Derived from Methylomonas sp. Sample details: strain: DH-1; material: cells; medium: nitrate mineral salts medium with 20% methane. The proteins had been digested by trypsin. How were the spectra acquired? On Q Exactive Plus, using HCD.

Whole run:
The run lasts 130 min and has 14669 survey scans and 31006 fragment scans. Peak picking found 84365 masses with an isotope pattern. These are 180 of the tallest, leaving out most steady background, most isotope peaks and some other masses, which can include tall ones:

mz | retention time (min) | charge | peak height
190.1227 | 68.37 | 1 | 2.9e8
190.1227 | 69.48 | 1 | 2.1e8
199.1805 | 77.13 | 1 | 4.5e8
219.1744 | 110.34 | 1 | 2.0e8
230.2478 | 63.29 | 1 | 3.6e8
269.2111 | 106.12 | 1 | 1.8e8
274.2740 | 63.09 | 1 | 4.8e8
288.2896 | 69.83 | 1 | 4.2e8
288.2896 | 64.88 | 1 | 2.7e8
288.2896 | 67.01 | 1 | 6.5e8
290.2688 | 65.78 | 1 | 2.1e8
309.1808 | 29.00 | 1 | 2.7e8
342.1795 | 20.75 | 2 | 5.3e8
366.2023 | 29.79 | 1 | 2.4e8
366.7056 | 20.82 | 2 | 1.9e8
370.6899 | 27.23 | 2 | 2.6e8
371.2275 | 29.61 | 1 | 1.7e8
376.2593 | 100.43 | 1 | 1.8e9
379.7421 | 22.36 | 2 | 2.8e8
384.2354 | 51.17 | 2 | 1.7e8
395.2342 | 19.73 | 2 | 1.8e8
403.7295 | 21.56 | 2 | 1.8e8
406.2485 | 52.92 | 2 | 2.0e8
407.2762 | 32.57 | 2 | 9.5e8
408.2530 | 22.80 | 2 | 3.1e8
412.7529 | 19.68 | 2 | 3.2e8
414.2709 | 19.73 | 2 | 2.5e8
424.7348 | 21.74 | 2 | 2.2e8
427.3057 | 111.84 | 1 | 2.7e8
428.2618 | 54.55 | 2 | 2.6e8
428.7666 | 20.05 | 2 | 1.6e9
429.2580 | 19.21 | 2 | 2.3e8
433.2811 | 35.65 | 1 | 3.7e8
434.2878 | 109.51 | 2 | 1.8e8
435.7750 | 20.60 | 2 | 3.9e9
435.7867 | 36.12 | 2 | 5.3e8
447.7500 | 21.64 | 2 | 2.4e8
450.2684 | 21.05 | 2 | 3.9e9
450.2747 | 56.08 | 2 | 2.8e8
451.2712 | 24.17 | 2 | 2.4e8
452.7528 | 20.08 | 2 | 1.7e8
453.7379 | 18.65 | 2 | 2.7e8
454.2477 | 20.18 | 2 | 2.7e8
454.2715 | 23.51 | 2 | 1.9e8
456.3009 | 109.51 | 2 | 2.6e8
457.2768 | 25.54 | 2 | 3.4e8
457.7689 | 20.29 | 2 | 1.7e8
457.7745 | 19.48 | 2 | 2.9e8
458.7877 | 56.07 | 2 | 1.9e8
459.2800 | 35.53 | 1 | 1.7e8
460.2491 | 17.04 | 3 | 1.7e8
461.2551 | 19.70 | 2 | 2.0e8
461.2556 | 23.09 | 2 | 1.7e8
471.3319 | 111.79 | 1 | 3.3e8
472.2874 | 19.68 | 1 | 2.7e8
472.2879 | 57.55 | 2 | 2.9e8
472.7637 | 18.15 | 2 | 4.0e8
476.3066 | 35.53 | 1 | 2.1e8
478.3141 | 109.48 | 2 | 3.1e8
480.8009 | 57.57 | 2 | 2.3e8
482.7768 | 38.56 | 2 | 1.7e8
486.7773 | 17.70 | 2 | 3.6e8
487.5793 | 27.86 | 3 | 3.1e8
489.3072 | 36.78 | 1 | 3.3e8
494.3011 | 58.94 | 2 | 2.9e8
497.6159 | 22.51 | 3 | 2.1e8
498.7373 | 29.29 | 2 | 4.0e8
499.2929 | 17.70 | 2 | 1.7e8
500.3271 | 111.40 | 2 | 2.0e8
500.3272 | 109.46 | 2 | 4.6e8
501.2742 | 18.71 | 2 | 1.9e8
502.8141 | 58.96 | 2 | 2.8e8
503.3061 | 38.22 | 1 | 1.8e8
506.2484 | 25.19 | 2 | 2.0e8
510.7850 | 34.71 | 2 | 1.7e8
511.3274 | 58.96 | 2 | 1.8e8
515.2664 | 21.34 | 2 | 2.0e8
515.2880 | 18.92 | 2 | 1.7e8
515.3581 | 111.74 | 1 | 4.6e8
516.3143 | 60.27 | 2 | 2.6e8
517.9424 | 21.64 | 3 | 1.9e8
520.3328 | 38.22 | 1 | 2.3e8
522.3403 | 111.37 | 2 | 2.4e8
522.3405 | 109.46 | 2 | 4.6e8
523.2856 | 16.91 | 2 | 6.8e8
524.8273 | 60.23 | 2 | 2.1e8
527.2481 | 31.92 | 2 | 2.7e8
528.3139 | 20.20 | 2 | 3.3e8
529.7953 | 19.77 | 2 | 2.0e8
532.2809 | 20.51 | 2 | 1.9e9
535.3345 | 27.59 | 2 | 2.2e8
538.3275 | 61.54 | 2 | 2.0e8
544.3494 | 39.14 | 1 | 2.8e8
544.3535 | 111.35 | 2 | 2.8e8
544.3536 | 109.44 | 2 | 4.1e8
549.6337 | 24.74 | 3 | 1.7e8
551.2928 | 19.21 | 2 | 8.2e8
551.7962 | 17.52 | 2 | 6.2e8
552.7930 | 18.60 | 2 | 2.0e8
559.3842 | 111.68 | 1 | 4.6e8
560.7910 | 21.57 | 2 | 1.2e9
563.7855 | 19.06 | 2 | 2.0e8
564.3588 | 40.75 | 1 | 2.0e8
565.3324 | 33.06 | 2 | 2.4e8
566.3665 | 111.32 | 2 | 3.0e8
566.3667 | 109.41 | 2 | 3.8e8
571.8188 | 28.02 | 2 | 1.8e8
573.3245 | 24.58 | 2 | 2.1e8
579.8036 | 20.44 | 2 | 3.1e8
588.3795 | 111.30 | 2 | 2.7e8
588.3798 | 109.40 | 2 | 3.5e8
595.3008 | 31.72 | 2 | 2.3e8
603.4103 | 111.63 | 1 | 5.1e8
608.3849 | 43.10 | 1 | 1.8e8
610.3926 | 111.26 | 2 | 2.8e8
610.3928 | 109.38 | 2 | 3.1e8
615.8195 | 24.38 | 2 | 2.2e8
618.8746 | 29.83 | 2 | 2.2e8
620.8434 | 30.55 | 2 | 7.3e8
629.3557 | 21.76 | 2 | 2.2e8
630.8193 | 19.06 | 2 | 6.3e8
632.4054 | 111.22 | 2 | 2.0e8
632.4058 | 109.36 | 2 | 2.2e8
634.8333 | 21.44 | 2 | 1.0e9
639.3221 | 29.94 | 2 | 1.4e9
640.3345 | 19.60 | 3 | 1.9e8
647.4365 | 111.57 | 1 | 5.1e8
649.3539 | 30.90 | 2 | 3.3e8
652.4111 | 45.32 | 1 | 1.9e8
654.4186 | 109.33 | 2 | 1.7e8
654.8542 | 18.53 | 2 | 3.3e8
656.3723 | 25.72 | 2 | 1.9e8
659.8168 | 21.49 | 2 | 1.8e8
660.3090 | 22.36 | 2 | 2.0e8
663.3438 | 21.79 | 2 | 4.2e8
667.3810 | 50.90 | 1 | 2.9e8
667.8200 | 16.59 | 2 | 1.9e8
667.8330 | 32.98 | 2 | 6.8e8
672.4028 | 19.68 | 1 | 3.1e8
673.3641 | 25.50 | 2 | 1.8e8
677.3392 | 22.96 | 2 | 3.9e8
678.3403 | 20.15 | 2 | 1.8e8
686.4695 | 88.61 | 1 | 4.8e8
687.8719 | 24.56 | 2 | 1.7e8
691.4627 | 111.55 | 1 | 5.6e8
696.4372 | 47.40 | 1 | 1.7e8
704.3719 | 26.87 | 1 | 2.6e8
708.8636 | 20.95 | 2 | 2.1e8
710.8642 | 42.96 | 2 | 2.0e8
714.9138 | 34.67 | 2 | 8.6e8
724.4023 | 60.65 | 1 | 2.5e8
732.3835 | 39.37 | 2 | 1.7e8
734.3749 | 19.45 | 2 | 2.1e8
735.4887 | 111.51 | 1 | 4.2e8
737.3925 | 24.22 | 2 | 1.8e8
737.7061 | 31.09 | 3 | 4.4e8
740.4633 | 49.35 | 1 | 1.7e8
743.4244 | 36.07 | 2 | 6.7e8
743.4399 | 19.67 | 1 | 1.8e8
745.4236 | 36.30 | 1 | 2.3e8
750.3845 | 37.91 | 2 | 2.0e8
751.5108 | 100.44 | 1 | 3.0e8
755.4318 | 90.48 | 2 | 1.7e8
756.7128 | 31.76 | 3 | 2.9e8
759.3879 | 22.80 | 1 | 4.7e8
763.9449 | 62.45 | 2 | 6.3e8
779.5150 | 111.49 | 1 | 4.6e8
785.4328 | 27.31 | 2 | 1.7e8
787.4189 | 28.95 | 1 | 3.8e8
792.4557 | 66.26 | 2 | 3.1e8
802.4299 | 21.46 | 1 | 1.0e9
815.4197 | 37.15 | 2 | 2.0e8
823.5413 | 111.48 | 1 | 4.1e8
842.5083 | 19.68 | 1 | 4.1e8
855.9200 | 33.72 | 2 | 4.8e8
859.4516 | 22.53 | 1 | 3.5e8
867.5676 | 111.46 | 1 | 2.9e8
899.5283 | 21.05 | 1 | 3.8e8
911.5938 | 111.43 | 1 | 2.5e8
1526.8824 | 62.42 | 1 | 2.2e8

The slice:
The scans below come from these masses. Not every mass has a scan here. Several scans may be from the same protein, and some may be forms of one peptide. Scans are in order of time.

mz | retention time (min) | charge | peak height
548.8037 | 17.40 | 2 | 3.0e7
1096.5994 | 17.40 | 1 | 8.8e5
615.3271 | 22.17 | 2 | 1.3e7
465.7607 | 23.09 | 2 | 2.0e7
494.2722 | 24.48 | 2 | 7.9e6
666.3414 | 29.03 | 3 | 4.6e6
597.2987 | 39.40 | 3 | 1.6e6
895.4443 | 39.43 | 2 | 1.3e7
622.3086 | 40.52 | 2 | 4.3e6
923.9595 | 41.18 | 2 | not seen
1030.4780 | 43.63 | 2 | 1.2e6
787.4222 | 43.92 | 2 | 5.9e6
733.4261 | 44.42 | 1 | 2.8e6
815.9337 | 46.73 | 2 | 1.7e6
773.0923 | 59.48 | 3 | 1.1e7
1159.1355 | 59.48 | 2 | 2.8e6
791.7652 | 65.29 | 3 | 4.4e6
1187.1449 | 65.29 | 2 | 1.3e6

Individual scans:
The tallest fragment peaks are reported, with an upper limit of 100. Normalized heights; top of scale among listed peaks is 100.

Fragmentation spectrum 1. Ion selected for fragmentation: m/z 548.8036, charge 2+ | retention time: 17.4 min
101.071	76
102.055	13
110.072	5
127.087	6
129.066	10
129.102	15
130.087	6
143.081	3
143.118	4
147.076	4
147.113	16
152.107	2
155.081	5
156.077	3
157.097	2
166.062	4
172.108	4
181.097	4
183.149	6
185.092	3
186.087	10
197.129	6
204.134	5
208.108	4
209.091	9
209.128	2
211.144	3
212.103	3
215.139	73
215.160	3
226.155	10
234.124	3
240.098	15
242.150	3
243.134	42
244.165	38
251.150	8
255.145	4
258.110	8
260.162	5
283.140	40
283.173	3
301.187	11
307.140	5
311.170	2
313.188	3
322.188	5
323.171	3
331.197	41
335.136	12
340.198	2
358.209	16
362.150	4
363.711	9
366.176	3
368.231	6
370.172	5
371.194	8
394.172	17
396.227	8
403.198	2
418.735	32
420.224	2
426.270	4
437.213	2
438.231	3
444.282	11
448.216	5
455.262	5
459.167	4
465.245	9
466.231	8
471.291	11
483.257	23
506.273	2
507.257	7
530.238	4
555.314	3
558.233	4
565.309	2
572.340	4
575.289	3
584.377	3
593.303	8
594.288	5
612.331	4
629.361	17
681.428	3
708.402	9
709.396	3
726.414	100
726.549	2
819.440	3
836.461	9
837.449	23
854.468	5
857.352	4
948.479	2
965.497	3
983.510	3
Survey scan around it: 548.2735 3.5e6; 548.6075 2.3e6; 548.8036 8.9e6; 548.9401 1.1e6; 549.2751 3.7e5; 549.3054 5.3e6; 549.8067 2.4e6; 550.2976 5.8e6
Sequence: LEQPGQLSPK - 99%
Ions assigned: 726.414: y7 | 101.071: Q immonium | 215.139: a2 | 243.134: b2 | 331.197: y3 | 283.140: int QPG | 244.165: y2 | 418.735: y8-18(2+) | 483.257: y9-18(2+) | 837.449: y8-17 | 629.361: y6 | 147.113: y1 | 240.098: int EQ-18 | 129.102: y1-18 | 102.055: E immonium | 444.282: y4 | 186.087: int GQ | 226.155: y2-18 | 836.461: y8-18 | 363.711: y7(2+) | 708.402: y7-18 | 396.227: int PGQL | 371.194: b3 | 258.110: int EQ | 507.257: b5-18 | 130.087: y1-17 | 127.087: int PG-28 | 155.081: int PG | 854.468: y8 | 426.270: y4-18 | 612.331: y6-17 | 572.340: y5 | 983.510: y9 | 185.092: int SP | 555.314: y5-17 | 242.150: int QL | 313.188: y3-18 | 965.497: y9-18 | 157.097: int SP-28

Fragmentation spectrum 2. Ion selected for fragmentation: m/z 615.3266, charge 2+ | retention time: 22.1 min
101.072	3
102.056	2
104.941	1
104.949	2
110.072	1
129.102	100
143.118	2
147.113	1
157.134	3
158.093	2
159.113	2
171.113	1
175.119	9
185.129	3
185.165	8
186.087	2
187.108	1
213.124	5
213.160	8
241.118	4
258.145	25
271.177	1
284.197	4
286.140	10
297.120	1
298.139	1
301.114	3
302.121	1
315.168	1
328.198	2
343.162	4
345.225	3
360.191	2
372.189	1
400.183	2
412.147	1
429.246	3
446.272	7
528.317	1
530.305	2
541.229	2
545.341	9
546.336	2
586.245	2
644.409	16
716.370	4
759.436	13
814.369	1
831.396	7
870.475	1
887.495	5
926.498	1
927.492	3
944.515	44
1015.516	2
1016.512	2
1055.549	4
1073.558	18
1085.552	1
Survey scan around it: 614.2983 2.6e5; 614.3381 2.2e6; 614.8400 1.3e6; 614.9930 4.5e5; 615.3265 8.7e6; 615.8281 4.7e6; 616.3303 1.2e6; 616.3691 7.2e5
Sequence: [+57.0215]-VEGQDVVTGLR - 85%
Ions assigned: 129.102: a1 | 944.515: y9 | 258.145: a2 | 1073.558: y10 | 644.409: y6 | 759.436: y7 | 286.140: b2 | 175.119: y1 | 545.341: y5 | 446.272: y4 | 887.495: y8 | 343.162: b3 | 927.492: y9-17 | 345.225: y3 | 429.246: y4-17 | 301.114: int GQD | 101.072: Q immonium | 158.093: y1-17 | 400.183: int GQDV | 586.245: b5 | 186.087: int GQ | 328.198: y3-17 | 102.056: E immonium | 143.118: int GL-28 | 870.475: y8-17 | 528.317: y5-17 | 926.498: y9-18 | 315.168: a3 | 171.113: int GL | 271.177: y2-17

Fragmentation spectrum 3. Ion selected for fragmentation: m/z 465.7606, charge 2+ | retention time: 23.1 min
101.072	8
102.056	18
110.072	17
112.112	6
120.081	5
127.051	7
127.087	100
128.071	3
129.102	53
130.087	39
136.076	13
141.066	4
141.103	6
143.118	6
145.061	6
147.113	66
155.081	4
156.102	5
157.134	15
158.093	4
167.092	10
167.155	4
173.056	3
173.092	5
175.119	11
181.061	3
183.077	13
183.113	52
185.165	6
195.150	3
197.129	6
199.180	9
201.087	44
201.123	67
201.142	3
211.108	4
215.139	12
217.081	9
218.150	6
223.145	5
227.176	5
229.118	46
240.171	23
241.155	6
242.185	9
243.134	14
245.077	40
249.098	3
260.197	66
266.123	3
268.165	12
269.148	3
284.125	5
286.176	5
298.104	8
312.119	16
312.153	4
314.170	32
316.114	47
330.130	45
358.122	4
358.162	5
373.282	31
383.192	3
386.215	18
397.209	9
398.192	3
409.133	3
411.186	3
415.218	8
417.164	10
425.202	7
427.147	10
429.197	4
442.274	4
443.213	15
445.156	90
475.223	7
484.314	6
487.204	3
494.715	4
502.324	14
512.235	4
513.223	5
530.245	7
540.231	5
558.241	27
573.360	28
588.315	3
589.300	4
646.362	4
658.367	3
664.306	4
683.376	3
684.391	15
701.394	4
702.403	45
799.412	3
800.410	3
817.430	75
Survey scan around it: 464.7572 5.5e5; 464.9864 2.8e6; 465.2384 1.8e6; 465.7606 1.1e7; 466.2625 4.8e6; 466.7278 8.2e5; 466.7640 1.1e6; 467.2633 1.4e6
Sequence: LDEAEILK - 65%; or IDEAELLK - 35%
The sequence fits with Ile and with Leu.
Ions assigned under the best match: 445.156: int DEAE | 817.430: y7 | 201.123: a2 | 260.197: y2 | 147.113: y1 | 129.102: y1-18 | 316.114: int DEA | 229.118: b2 | 330.130: int EAE | 702.403: y6 | 130.087: y1-17 | 314.170: int AEI | 373.282: y3 | 573.360: y5 | 558.241: b5 | 102.056: E immonium | 312.119: int EAE-18 | 684.391: y6-18 | 443.213: int EAEI | 502.324: y4 | 242.185: y2-18 | 298.104: int DEA-18 | 530.245: a5 | 484.314: y4-18 | 540.231: b5-18 | 358.162: b3 | 429.197: b4 | 211.108: b2-18 | 800.410: y7-17 | 411.186: b4-18 | 799.412: y7-18

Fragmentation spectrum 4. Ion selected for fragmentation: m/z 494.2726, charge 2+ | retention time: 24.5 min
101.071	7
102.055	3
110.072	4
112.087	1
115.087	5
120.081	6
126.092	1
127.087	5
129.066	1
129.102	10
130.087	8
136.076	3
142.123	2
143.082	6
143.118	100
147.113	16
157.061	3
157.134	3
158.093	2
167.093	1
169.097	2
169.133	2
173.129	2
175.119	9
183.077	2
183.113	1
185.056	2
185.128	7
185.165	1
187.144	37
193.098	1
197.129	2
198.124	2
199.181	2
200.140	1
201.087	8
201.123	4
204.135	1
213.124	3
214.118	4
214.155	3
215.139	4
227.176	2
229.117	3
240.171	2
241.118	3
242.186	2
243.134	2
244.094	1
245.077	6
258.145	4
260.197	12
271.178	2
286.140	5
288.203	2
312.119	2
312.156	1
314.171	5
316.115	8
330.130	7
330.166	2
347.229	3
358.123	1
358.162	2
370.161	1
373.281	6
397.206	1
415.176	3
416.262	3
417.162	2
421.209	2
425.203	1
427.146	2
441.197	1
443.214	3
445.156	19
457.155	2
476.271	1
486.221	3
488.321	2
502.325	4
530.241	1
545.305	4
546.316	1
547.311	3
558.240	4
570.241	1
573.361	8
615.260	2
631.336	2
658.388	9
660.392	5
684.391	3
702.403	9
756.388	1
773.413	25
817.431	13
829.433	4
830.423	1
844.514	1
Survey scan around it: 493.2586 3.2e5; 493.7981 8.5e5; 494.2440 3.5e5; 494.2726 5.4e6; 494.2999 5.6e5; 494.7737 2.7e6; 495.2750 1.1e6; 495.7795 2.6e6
Sequence: [+57.0215]-LDEAEILK - 75%; or [+57.0215]-IDEAELLK - 15%
The sequence fits with Ile and with Leu.
Ions assigned under the best match: 143.118: a1 | 445.156: int DEAE | 147.113: y1 | 817.431: y7 | 260.197: y2 | 129.102: y1-18 | 702.403: y6 | 130.087: y1-17 | 316.115: int DEA | 573.361: y5 | 330.130: int EAE | 373.281: y3 | 314.171: int AEI | 286.140: b2 | 258.145: a2 | 502.325: y4 | 486.221: b4 | 684.391: y6-18 | 102.055: E immonium | 443.214: int EAEI | 312.119: int EAE-18 | 615.260: b5 | 242.186: y2-18

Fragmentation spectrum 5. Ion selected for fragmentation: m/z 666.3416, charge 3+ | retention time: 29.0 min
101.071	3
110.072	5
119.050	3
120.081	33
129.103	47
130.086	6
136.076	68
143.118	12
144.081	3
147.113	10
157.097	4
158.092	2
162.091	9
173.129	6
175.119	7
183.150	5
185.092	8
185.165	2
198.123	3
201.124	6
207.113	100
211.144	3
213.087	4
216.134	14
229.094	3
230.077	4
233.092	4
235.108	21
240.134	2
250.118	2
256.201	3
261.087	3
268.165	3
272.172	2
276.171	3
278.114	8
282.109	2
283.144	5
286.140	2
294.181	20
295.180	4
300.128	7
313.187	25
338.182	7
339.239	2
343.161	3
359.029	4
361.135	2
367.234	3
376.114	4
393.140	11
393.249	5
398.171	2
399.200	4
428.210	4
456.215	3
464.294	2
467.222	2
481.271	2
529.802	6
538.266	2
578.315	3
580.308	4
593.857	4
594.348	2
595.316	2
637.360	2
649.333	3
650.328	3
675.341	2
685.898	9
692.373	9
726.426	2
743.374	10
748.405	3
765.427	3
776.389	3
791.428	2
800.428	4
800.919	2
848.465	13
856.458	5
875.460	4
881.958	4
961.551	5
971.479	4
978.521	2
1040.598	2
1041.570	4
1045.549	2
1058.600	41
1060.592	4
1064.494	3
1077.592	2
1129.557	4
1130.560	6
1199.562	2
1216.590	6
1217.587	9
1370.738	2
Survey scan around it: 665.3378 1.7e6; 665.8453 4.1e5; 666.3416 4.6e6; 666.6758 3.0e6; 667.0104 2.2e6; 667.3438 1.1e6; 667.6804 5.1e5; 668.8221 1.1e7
Sequence: SFYNDPSKPLGVNNAVFK - 99%
Ions assigned: 207.113: a2 | 136.076: Y immonium | 129.103: y1-18 | 1058.600: y10 | 120.081: F immonium | 313.187: int PSK | 235.108: b2 | 294.181: y2 | 216.134: int SK | 848.465: y8 | 393.140: int YND | 147.113: y1 | 692.373: y6 | 685.898: y13(2+) | 185.092: int PS | 278.114: int YN | 338.182: y6-17(2+) | 300.128: int NNA | 130.086: y1-17 | 529.802: y10(2+) | 183.150: int PL-28 | 961.551: y9 | 393.249: y3 | 881.958: y16(2+) | 157.097: int GV | 399.200: int VNNA | 230.077: int ND | 213.087: int DP | 800.428: y15(2+) | 593.857: y11(2+) | 1041.570: y10-17 | 367.234: int PLGV | 276.171: y2-18 | 198.123: int SK-18 | 229.094: int NN | 268.165: int PLG | 211.144: int PL | 464.294: y4 | 250.118: int YN-28 | 339.239: int KPL | 398.171: b3 | 595.316: int PLGVNN | 675.341: y6-17 | 481.271: y9(2+) | 637.360: y12(2+)

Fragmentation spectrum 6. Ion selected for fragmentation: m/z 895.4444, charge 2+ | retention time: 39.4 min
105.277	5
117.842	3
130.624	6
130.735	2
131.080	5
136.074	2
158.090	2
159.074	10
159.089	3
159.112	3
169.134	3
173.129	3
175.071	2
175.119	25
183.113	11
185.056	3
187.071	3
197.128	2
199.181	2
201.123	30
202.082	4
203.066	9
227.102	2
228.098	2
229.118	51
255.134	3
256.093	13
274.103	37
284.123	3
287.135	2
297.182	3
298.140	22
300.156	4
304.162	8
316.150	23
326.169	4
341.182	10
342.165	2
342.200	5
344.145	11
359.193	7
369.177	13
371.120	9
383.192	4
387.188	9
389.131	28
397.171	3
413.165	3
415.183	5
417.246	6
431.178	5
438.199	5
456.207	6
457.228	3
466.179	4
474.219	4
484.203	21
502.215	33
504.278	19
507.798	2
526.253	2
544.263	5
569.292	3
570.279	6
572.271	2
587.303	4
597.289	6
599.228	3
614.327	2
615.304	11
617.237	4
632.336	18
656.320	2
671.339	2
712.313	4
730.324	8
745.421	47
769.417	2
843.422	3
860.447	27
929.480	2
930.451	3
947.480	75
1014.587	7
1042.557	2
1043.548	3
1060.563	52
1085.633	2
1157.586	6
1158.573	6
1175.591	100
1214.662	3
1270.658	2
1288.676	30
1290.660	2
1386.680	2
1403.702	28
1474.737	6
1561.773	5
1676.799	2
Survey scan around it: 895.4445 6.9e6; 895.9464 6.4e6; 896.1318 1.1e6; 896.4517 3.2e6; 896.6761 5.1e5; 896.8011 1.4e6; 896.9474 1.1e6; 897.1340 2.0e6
Sequence: LDSADIDLSDIQSLER - 99%
Ions assigned: 1175.591: y10 | 947.480: y8 | 1060.563: y9 | 229.118: b2 | 745.421: y6 | 274.103: int DSA | 502.215: b5 | 201.123: a2 | 1288.676: y11 | 1403.702: y12 | 389.131: int DSAD | 860.447: y7 | 175.119: y1 | 316.150: b3 | 298.140: b3-18 | 484.203: b5-18 | 504.278: y4 | 632.336: y5 | 369.177: b4-18 | 256.093: int DSA-18 | 344.145: int DID | 615.304: b6 | 203.066: int DS | 387.188: b4 | 730.324: b7 | 304.162: y2 | 359.193: a4 | 1474.737: y13 | 1157.586: y10-18 | 417.246: y3 | 597.289: b6-18 | 342.200: int IDL | 415.183: int ADID | 1561.773: y14 | 431.178: int DLSD | 474.219: a5 | 587.303: a6 | 300.156: int ADI | 712.313: b7-18 | 185.056: int DS-18 | 457.228: int DIDL | 930.451: b9 | 187.071: int AD | 1386.680: y12-17 | 1042.557: y9-18 | 1270.658: y11-18 | 158.090: y1-17 | 287.135: y2-17 | 614.327: y5-18 | 175.071: int DS-28 | 1676.799: y15

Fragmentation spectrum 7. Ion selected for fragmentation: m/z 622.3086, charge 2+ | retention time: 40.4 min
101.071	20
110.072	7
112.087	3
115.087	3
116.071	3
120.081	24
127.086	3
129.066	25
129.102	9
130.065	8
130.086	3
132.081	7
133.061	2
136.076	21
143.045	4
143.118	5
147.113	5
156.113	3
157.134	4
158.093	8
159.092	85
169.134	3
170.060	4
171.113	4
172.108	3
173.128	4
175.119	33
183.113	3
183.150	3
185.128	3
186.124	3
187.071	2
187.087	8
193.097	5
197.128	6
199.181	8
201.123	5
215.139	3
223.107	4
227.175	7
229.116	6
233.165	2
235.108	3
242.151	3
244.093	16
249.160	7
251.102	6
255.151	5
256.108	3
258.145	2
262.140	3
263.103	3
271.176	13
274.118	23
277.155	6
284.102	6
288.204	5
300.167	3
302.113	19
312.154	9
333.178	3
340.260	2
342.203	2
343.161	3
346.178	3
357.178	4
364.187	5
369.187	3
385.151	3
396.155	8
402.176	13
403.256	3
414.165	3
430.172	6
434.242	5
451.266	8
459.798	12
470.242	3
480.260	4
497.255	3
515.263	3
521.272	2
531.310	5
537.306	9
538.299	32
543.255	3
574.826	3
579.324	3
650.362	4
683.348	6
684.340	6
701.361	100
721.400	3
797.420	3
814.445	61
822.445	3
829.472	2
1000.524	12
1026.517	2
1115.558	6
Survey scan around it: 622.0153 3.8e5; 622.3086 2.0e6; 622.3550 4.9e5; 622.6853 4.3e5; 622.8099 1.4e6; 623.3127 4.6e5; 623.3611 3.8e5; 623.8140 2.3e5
Sequence: GADWLYSYLR - 99%
Ions assigned: 701.361: y5 | 159.092: W immonium | 814.445: y6 | 175.119: y1 | 538.299: y4 | 129.066: b2 | 274.118: int DW-28 | 136.076: Y immonium | 101.071: a2 | 302.113: int DW | 244.093: b3 | 271.176: y2-17 | 402.176: a4 | 1000.524: y7 | 396.155: int YSY-18 | 451.266: y3 | 158.093: y1-17 | 249.160: int LY-28 | 683.348: y5-18 | 1115.558: y8 | 277.155: int LY | 684.340: y5-17 | 430.172: b4 | 251.102: int YS | 434.242: y3-17 | 364.187: int LYS | 288.204: y2 | 223.107: int YS-28 | 414.165: int YSY | 515.263: a5 | 797.420: y6-17 | 543.255: b5 | 346.178: int LYS-18 | 112.087: R-17 immonium | 187.071: int AD | 521.272: y4-17

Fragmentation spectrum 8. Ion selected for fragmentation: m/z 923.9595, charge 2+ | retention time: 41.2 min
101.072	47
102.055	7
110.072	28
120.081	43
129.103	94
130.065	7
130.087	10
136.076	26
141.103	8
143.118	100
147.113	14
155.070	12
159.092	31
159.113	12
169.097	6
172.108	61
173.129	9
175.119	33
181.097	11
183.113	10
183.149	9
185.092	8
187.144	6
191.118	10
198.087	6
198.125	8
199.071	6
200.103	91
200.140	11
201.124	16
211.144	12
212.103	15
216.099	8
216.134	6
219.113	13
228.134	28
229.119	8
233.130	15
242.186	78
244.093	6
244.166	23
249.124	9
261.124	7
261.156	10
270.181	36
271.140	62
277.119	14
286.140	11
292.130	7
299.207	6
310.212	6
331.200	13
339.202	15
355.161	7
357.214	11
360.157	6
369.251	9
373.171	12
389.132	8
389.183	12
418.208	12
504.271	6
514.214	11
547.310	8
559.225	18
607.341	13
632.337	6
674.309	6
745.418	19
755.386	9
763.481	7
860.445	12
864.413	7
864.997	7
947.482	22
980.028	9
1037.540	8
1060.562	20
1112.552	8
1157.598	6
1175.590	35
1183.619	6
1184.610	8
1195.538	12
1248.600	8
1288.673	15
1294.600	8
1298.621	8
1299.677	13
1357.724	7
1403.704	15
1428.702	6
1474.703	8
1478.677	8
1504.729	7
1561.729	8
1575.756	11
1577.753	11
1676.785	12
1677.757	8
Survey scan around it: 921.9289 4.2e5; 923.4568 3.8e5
Relative to scan 6, the neutral mass is about 57.03 Da heavier. Shared peaks include that scan's y6, y7, y8, y9, y10, y11, y12 and y15. Shifted by that mass: that scan's b3 to 373.171.
Sequence: [+57.0215]-LDSADIDLSDIQSLER - 85%
Ions assigned: 143.118: a1 | 101.072: Q immonium | 1175.590: y10 | 175.119: y1 | 947.482: y8 | 1060.562: y9 | 745.418: y6 | 1288.673: y11 | 1403.704: y12 | 1676.785: y15 | 860.445: y7 | 373.171: b3 | 286.140: b2 | 389.132: int DSAD | 355.161: b3-18 | 102.055: E immonium | 632.337: y5 | 504.271: y4

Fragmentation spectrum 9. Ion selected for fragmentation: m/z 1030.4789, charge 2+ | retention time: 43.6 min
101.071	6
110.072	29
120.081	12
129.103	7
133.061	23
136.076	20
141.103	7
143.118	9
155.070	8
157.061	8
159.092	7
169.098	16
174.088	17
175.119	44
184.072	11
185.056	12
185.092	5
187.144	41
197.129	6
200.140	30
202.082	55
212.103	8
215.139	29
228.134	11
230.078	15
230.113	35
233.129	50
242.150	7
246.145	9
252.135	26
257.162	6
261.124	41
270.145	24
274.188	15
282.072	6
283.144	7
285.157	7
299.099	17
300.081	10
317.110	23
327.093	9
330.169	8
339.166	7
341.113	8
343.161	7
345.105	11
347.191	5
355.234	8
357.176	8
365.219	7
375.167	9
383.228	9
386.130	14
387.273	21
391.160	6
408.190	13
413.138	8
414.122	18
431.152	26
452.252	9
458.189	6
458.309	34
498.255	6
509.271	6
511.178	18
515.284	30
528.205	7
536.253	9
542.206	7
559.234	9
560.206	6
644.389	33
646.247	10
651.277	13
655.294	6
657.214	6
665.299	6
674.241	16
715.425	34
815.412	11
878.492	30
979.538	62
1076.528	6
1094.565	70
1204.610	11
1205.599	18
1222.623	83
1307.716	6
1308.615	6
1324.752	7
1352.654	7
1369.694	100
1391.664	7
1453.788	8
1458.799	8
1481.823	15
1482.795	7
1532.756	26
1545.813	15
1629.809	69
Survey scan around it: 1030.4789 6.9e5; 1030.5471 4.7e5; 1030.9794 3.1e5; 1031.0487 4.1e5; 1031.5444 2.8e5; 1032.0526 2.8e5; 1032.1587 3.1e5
Sequence: NSDNPYFQDTYAWALVR - 99%
Ions assigned: 1369.694: y11 | 1222.623: y10 | 1094.565: y9 | 1629.809: y13 | 979.538: y8 | 202.082: b2 | 233.129: int PY-28 | 175.119: y1 | 261.124: int PY | 458.309: y4 | 715.425: y6 | 644.389: y5 | 878.492: y7 | 431.152: b4 | 1532.756: y12 | 317.110: b3 | 387.273: y3 | 136.076: Y immonium | 414.122: b4-17 | 511.178: b5-17 | 1205.599: y10-17 | 299.099: b3-18 | 174.088: a2 | 674.241: b6-17 | 230.078: int DN | 274.188: y2 | 408.190: int PYF | 651.277: int PYFQD | 185.056: b2-17 | 120.081: F immonium | 815.412: y13(2+) | 1204.610: y10-18 | 184.072: b2-18 | 300.081: b3-17 | 536.253: int PYFQ | 375.167: int NPY | 413.138: b4-18 | 212.103: int NP | 159.092: W immonium | 1352.654: y11-17 | 528.205: b5 | 101.071: Q immonium | 257.162: y2-17 | 391.160: int FQD

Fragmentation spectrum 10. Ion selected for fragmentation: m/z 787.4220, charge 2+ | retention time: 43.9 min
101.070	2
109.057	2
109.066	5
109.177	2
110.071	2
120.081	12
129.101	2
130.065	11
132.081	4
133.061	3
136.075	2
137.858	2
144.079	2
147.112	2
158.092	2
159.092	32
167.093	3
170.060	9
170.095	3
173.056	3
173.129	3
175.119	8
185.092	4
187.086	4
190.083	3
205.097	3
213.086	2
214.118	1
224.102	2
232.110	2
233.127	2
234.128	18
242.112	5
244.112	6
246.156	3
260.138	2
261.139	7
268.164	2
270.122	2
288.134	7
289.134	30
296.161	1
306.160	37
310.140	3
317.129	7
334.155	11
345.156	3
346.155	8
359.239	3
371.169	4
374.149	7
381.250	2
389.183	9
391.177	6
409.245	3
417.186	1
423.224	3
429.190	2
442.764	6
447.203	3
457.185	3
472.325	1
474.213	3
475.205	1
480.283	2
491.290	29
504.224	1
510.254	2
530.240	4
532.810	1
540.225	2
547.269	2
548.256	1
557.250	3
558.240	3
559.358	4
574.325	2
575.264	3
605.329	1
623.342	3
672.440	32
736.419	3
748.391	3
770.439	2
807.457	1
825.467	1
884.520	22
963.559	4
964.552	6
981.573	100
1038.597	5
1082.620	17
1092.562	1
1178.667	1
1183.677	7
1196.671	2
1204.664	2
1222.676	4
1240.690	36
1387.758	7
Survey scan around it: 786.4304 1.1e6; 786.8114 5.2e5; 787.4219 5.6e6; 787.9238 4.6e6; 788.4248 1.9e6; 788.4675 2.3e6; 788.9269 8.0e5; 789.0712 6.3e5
Sequence: WFGTTPPDLSLIAR - 99%
Ions assigned: 981.573: y9 | 306.160: a2 | 1240.690: y12 | 159.092: W immonium | 672.440: y6 | 491.290: y9(2+) | 884.520: y8 | 1082.620: y10 | 120.081: F immonium | 334.155: b2 | 175.119: y1 | 1183.677: y11 | 1387.758: y13 | 964.552: y9-17 | 391.177: b3 | 442.764: y8(2+) | 559.358: y5 | 185.092: int PD-28 | 1222.676: y12-18 | 963.559: y9-18 | 246.156: y2 | 205.097: int FG | 474.213: b4-18 | 310.140: int PPD | 575.264: b5-18 | 623.342: int PPDLSL | 423.224: int PPDL | 359.239: y3 | 770.439: y7-17 | 158.092: y1-17 | 510.254: int PPDLS | 213.086: int PD | 532.810: y10-18(2+) | 296.161: int TPP | 472.325: y4

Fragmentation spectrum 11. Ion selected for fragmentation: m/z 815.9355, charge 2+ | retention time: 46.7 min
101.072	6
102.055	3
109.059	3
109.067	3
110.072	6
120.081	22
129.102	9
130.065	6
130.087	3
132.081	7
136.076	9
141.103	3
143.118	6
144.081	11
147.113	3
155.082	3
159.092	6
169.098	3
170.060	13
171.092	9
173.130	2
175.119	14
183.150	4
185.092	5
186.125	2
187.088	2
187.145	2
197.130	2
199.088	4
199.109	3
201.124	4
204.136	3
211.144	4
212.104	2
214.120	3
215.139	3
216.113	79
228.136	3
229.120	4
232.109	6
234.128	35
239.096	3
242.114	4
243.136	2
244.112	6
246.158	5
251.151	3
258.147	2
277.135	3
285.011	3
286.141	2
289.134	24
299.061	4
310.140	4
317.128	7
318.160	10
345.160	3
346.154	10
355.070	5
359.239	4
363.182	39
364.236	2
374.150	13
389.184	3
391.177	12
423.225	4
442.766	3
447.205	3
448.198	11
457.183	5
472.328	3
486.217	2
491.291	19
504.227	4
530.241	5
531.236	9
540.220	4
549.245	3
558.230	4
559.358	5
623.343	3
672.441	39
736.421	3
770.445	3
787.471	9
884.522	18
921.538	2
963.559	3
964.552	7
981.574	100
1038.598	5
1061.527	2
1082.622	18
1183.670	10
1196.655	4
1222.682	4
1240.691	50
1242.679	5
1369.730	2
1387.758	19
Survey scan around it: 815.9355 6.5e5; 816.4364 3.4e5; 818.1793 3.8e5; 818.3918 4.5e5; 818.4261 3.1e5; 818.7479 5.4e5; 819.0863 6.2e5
Relative to scan 10, this peptide measures about 57.03 Da heavier. Recurring here: scan 10's y8, y8(2+), y9, y9(2+), y10, y11, y12 and y13. Moved by the same mass: that scan's b2 to 391.177, b3 to 448.198.
Sequence: [+57.0215]-WFGTTPPDLSLIAR - 80%
Ions assigned: 981.574: y9 | 216.113: a1 | 1240.691: y12 | 363.182: a2 | 672.441: y6 | 120.081: F immonium | 491.291: y9(2+) | 1387.758: y13 | 1082.622: y10 | 884.522: y8 | 175.119: y1 | 391.177: b2 | 448.198: b3 | 1183.670: y11 | 787.471: y7 | 531.236: b4-18 | 964.552: y9-17 | 244.112: b1 | 159.092: W immonium | 246.158: y2 | 559.358: y5 | 201.124: int LS | 1222.682: y12-18 | 310.140: int PPD | 359.239: y3 | 423.225: int PPDL | 229.120: int DL | 549.245: b4 | 442.766: y8(2+) | 770.445: y7-17 | 199.109: int TP | 963.559: y9-18 | 472.328: y4 | 623.343: int PPDLSL | 173.130: int LS-28

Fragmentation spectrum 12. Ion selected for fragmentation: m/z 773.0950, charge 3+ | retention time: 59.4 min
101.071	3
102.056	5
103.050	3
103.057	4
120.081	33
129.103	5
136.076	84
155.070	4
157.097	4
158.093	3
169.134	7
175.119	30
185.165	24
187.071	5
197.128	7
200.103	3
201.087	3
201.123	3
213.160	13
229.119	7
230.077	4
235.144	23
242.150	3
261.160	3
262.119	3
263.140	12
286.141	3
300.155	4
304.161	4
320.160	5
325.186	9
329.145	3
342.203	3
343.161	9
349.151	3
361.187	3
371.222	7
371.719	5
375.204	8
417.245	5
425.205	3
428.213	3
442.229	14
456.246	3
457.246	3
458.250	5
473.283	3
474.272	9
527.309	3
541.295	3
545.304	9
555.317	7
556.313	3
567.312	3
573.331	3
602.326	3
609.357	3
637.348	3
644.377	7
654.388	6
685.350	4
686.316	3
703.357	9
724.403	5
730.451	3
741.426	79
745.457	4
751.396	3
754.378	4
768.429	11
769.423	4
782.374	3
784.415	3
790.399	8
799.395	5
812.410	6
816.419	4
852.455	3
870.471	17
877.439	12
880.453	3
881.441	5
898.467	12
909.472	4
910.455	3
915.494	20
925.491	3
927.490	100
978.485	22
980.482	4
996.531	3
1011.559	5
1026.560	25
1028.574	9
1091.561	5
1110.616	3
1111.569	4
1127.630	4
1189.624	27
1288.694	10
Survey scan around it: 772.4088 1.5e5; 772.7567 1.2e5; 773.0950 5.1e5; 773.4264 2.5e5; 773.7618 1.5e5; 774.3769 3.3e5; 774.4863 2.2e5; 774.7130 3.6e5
Sequence: LVNDLVNFLVYVGEPVQLER as its M+1 isotope - 99%
Ions assigned: 927.490: y8 | 136.076: Y immonium | 741.426: y6 | 120.081: F immonium | 175.119: y1 | 1189.624: y10 | 1026.560: y9 | 185.165: a2 | 235.144: int VY-28 | 915.494: b8 | 870.471: y7 | 442.229: b4 | 213.160: b2 | 263.140: int VY | 898.467: b8-17 | 768.429: b7 | 1288.694: y11 | 325.186: int PVQ | 343.161: int NDL | 545.304: y4 | 474.272: int LVNF | 1028.574: b9 | 375.204: int NFL | 169.134: int PV-28 | 555.317: b5 | 197.128: int PV | 644.377: y5 | 229.119: int DL | 371.222: y6(2+) | 654.388: b6 | 1011.559: b9-17 | 724.403: y6-17 | 320.160: int YVG | 417.245: y3 | 187.071: int GE | 102.056: E immonium | 129.103: int VG-28 | 230.077: int ND | 304.161: y2 | 157.097: int VG | 909.472: y8-18 | 567.312: int PVQLE | 910.455: y8-17 | 262.119: int NF | 286.141: int VGE | 158.093: y1-17 | 201.123: int DL-28 | 425.205: b4-17 | 261.160: int FL | 1110.616: b10-17 | 329.145: int VND | 101.071: Q immonium | 751.396: b7-17 | 637.348: b6-17 | 852.455: y7-18 | 242.150: int QL | 361.187: int VNF

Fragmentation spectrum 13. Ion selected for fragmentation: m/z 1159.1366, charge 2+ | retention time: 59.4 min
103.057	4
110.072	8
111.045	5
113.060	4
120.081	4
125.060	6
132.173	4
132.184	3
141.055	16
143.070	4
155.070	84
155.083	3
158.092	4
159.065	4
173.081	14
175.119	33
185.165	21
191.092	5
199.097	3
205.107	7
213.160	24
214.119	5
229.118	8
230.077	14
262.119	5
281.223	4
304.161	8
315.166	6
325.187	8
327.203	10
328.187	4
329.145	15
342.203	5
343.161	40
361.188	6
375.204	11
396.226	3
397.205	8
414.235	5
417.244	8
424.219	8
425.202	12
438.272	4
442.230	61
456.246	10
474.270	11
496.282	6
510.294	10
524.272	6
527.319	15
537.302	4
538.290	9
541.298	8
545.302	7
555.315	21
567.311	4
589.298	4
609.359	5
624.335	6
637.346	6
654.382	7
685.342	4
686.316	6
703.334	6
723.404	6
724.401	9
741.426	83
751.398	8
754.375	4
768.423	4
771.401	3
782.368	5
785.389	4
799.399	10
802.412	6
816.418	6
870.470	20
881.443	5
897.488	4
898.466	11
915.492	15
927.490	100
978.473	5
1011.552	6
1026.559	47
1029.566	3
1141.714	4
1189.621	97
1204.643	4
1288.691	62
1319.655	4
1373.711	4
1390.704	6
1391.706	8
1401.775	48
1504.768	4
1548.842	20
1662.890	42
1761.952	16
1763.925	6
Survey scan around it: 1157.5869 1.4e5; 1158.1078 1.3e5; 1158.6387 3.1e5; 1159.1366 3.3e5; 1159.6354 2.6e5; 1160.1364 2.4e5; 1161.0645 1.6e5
Sequence: LVNDLVNFLVYVGEPVQLER as its M+1 isotope - 99%
Ions assigned: 927.490: y8 | 1189.621: y10 | 741.426: y6 | 1288.691: y11 | 442.230: b4 | 1401.775: y12 | 1026.559: y9 | 1662.890: y14 | 343.161: int NDL | 175.119: y1 | 213.160: b2 | 185.165: a2 | 555.315: b5 | 1548.842: y13 | 870.470: y7 | 1761.952: y15 | 915.492: b8 | 329.145: int VND | 527.319: a5 | 230.077: int ND | 425.202: b4-17 | 898.466: b8-17 | 375.204: int NFL | 474.270: int LVNF | 327.203: b3 | 724.401: y6-17 | 538.290: b5-17 | 417.244: y3 | 229.118: int DL | 304.161: y2 | 325.187: int PVQ | 751.398: b7-17 | 424.219: b4-18 | 654.382: b6 | 545.302: y4 | 1011.552: b9-17 | 361.188: int VNF | 262.119: int NF | 214.119: int VN | 414.235: a4 | 328.187: int DLV | 120.081: F immonium | 567.311: int PVQLE | 537.302: b5-18 | 768.423: b7 | 897.488: b8-18 | 438.272: int PVQL | 158.092: y1-17

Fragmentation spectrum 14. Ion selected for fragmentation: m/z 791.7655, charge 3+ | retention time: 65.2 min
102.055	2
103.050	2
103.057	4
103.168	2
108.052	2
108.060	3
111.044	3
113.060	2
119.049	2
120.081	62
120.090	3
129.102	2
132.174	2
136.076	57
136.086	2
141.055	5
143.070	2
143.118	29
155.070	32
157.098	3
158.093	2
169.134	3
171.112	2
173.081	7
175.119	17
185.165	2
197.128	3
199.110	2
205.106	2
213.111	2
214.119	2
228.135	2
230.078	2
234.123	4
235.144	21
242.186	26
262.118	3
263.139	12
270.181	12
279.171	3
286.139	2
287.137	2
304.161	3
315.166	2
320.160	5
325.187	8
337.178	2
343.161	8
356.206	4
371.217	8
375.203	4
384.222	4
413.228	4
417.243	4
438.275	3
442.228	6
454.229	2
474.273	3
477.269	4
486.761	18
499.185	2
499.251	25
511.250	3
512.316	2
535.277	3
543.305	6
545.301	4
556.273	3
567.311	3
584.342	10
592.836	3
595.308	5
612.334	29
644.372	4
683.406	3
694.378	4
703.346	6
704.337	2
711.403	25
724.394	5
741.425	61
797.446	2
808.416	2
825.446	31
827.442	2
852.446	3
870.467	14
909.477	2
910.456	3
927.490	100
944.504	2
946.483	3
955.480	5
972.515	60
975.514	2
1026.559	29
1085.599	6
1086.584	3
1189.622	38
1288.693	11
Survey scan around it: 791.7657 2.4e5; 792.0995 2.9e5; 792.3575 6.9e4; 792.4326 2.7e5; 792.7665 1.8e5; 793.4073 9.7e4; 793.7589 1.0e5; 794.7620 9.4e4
Sequence: [+57.0215]-LVNDLVNFLVYVGEPVQLER - 75%
Ions assigned: 927.490: y8 | 120.081: F immonium | 741.425: y6 | 972.515: b8 | 136.076: Y immonium | 1189.622: y10 | 825.446: b7 | 612.334: b5 | 143.118: a1 | 1026.559: y9 | 242.186: a2 | 499.251: b4 | 711.403: b6 | 235.144: int VY-28 | 175.119: y1 | 870.467: y7 | 270.181: b2 | 263.139: int VY | 1288.693: y11 | 584.342: a5 | 325.187: int PVQ | 343.161: int NDL | 371.217: y6(2+) | 1085.599: b9 | 442.228: int VNDL | 724.394: y6-17 | 595.308: y10(2+) | 955.480: b8-17 | 320.160: int YVG | 545.301: y4 | 384.222: b3 | 375.203: int NFL | 694.378: b6-17 | 644.372: y5 | 234.123: int NF-28 | 417.243: y3 | 910.456: y8-17 | 474.273: int LVNF | 567.311: int PVQLE | 169.134: int PV-28 | 683.406: a6 | 157.098: int VG | 262.118: int NF | 197.128: int PV | 304.161: y2 | 214.119: int VN | 286.139: int VGE | 230.078: int ND | 102.055: E immonium | 129.102: int VG-28 | 808.416: b7-17 | 158.093: y1-17 | 287.137: y2-17 | 454.229: int EPVQ | 171.112: b1 | 909.477: y8-18 | 228.135: int VQ | 797.446: a7

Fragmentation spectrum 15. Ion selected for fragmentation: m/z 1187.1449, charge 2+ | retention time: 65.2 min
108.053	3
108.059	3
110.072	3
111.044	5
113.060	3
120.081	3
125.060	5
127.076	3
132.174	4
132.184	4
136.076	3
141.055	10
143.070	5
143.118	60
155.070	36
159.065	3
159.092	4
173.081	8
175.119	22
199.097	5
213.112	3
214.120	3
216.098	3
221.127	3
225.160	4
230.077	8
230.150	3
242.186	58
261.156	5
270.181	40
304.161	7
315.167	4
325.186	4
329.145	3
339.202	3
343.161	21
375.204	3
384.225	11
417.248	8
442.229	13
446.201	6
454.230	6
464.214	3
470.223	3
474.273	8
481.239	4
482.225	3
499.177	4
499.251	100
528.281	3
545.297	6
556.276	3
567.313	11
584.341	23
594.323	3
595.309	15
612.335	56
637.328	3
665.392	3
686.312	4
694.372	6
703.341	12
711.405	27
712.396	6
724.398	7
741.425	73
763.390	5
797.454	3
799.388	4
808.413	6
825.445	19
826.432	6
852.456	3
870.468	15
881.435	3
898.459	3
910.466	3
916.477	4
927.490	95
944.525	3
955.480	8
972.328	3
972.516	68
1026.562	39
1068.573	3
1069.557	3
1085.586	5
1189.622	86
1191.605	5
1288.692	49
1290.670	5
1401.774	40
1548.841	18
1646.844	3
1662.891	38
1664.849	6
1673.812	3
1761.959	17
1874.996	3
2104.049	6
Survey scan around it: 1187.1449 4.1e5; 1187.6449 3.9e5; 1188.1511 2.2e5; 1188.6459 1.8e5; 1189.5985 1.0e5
Sequence: [+57.0215]-LVNDLVNFLVYVGEPVQLER - 50%
Ions assigned: 499.251: b4 | 927.490: y8 | 1189.622: y10 | 741.425: y6 | 972.516: b8 | 143.118: a1 | 242.186: a2 | 612.335: b5 | 1288.692: y11 | 1401.774: y12 | 270.181: b2 | 1026.562: y9 | 1662.891: y14 | 711.405: b6 | 584.341: a5 | 175.119: y1 | 343.161: int NDL | 825.445: b7 | 1548.841: y13 | 1761.959: y15 | 595.309: y10(2+) | 870.468: y7 | 442.229: int VNDL | 384.225: b3 | 567.313: int PVQLE | 230.077: int ND | 417.248: y3 | 474.273: int LVNF | 955.480: b8-17 | 304.161: y2 | 724.398: y6-17 | 694.372: b6-17 | 454.230: int EPVQ | 808.413: b7-17 | 325.186: int PVQ | 481.239: b4-18 | 1068.573: b9-17 | 910.466: y8-17 | 944.525: a8 | 797.454: a7 | 594.323: b5-18 | 120.081: F immonium | 329.145: int VND | 482.225: b4-17 | 852.456: y7-18 | 136.076: Y immonium | 528.281: y4-17 | 214.120: int VN | 375.204: int NFL

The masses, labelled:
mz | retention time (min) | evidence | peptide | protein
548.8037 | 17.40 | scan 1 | LEQPGQLSPK | Cytochrome C (A0A177NL85)
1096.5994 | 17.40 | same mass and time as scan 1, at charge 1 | LEQPGQLSPK | Cytochrome C (A0A177NL85)
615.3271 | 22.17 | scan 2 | [+57.0215]-VEGQDVVTGLR | Cytochrome C (A0A177NL85)
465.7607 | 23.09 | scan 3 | LDEAEILK (I or L uncertain) | Cytochrome C (A0A177NL85)
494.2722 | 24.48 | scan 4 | [+57.0215]-LDEAEILK (I or L uncertain) | Cytochrome C (A0A177NL85)
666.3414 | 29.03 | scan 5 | SFYNDPSKPLGVNNAVFK | Cytochrome C (A0A177NL85)
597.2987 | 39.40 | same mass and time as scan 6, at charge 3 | LDSADIDLSDIQSLER | Cytochrome C (A0A177NL85)
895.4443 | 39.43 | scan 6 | LDSADIDLSDIQSLER | Cytochrome C (A0A177NL85)
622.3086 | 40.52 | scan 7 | GADWLYSYLR | Cytochrome C (A0A177NL85)
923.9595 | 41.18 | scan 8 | [+57.0215]-LDSADIDLSDIQSLER | Cytochrome C (A0A177NL85)
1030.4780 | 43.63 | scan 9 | NSDNPYFQDTYAWALVR | PEP-CTERM system TPR-repeat protein PrsT (A0AA91I375)
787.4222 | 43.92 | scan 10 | WFGTTPPDLSLIAR | Cytochrome C (A0A177NL85)
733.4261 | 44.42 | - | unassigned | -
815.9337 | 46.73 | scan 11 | [+57.0215]-WFGTTPPDLSLIAR (uncertain) | Cytochrome C (A0A177NL85), if the peptide is right
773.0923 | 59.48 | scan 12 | LVNDLVNFLVYVGEPVQLER as its M+1 isotope | Cytochrome C (A0A177NL85)
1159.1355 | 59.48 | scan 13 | LVNDLVNFLVYVGEPVQLER as its M+1 isotope | Cytochrome C (A0A177NL85)
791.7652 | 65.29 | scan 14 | [+57.0215]-LVNDLVNFLVYVGEPVQLER (uncertain) | Cytochrome C (A0A177NL85), if the peptide is right
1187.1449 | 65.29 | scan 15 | [+57.0215]-LVNDLVNFLVYVGEPVQLER (only a guess) | Cytochrome C (A0A177NL85), if the peptide is right

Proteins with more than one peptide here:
- Scans 1, 2, 3, 4, 5, 6, 7, 8, 10, 12 and 13: 8 peptides of Cytochrome C (A1507_00600, A0A177NL85, Methylomonas koyamae). These scans cover residues 25-40, 69-76, 101-114, 117-144, 166-186 and 191-210 of its 240 residues. Scans 11, 14 and 15 may belong here too.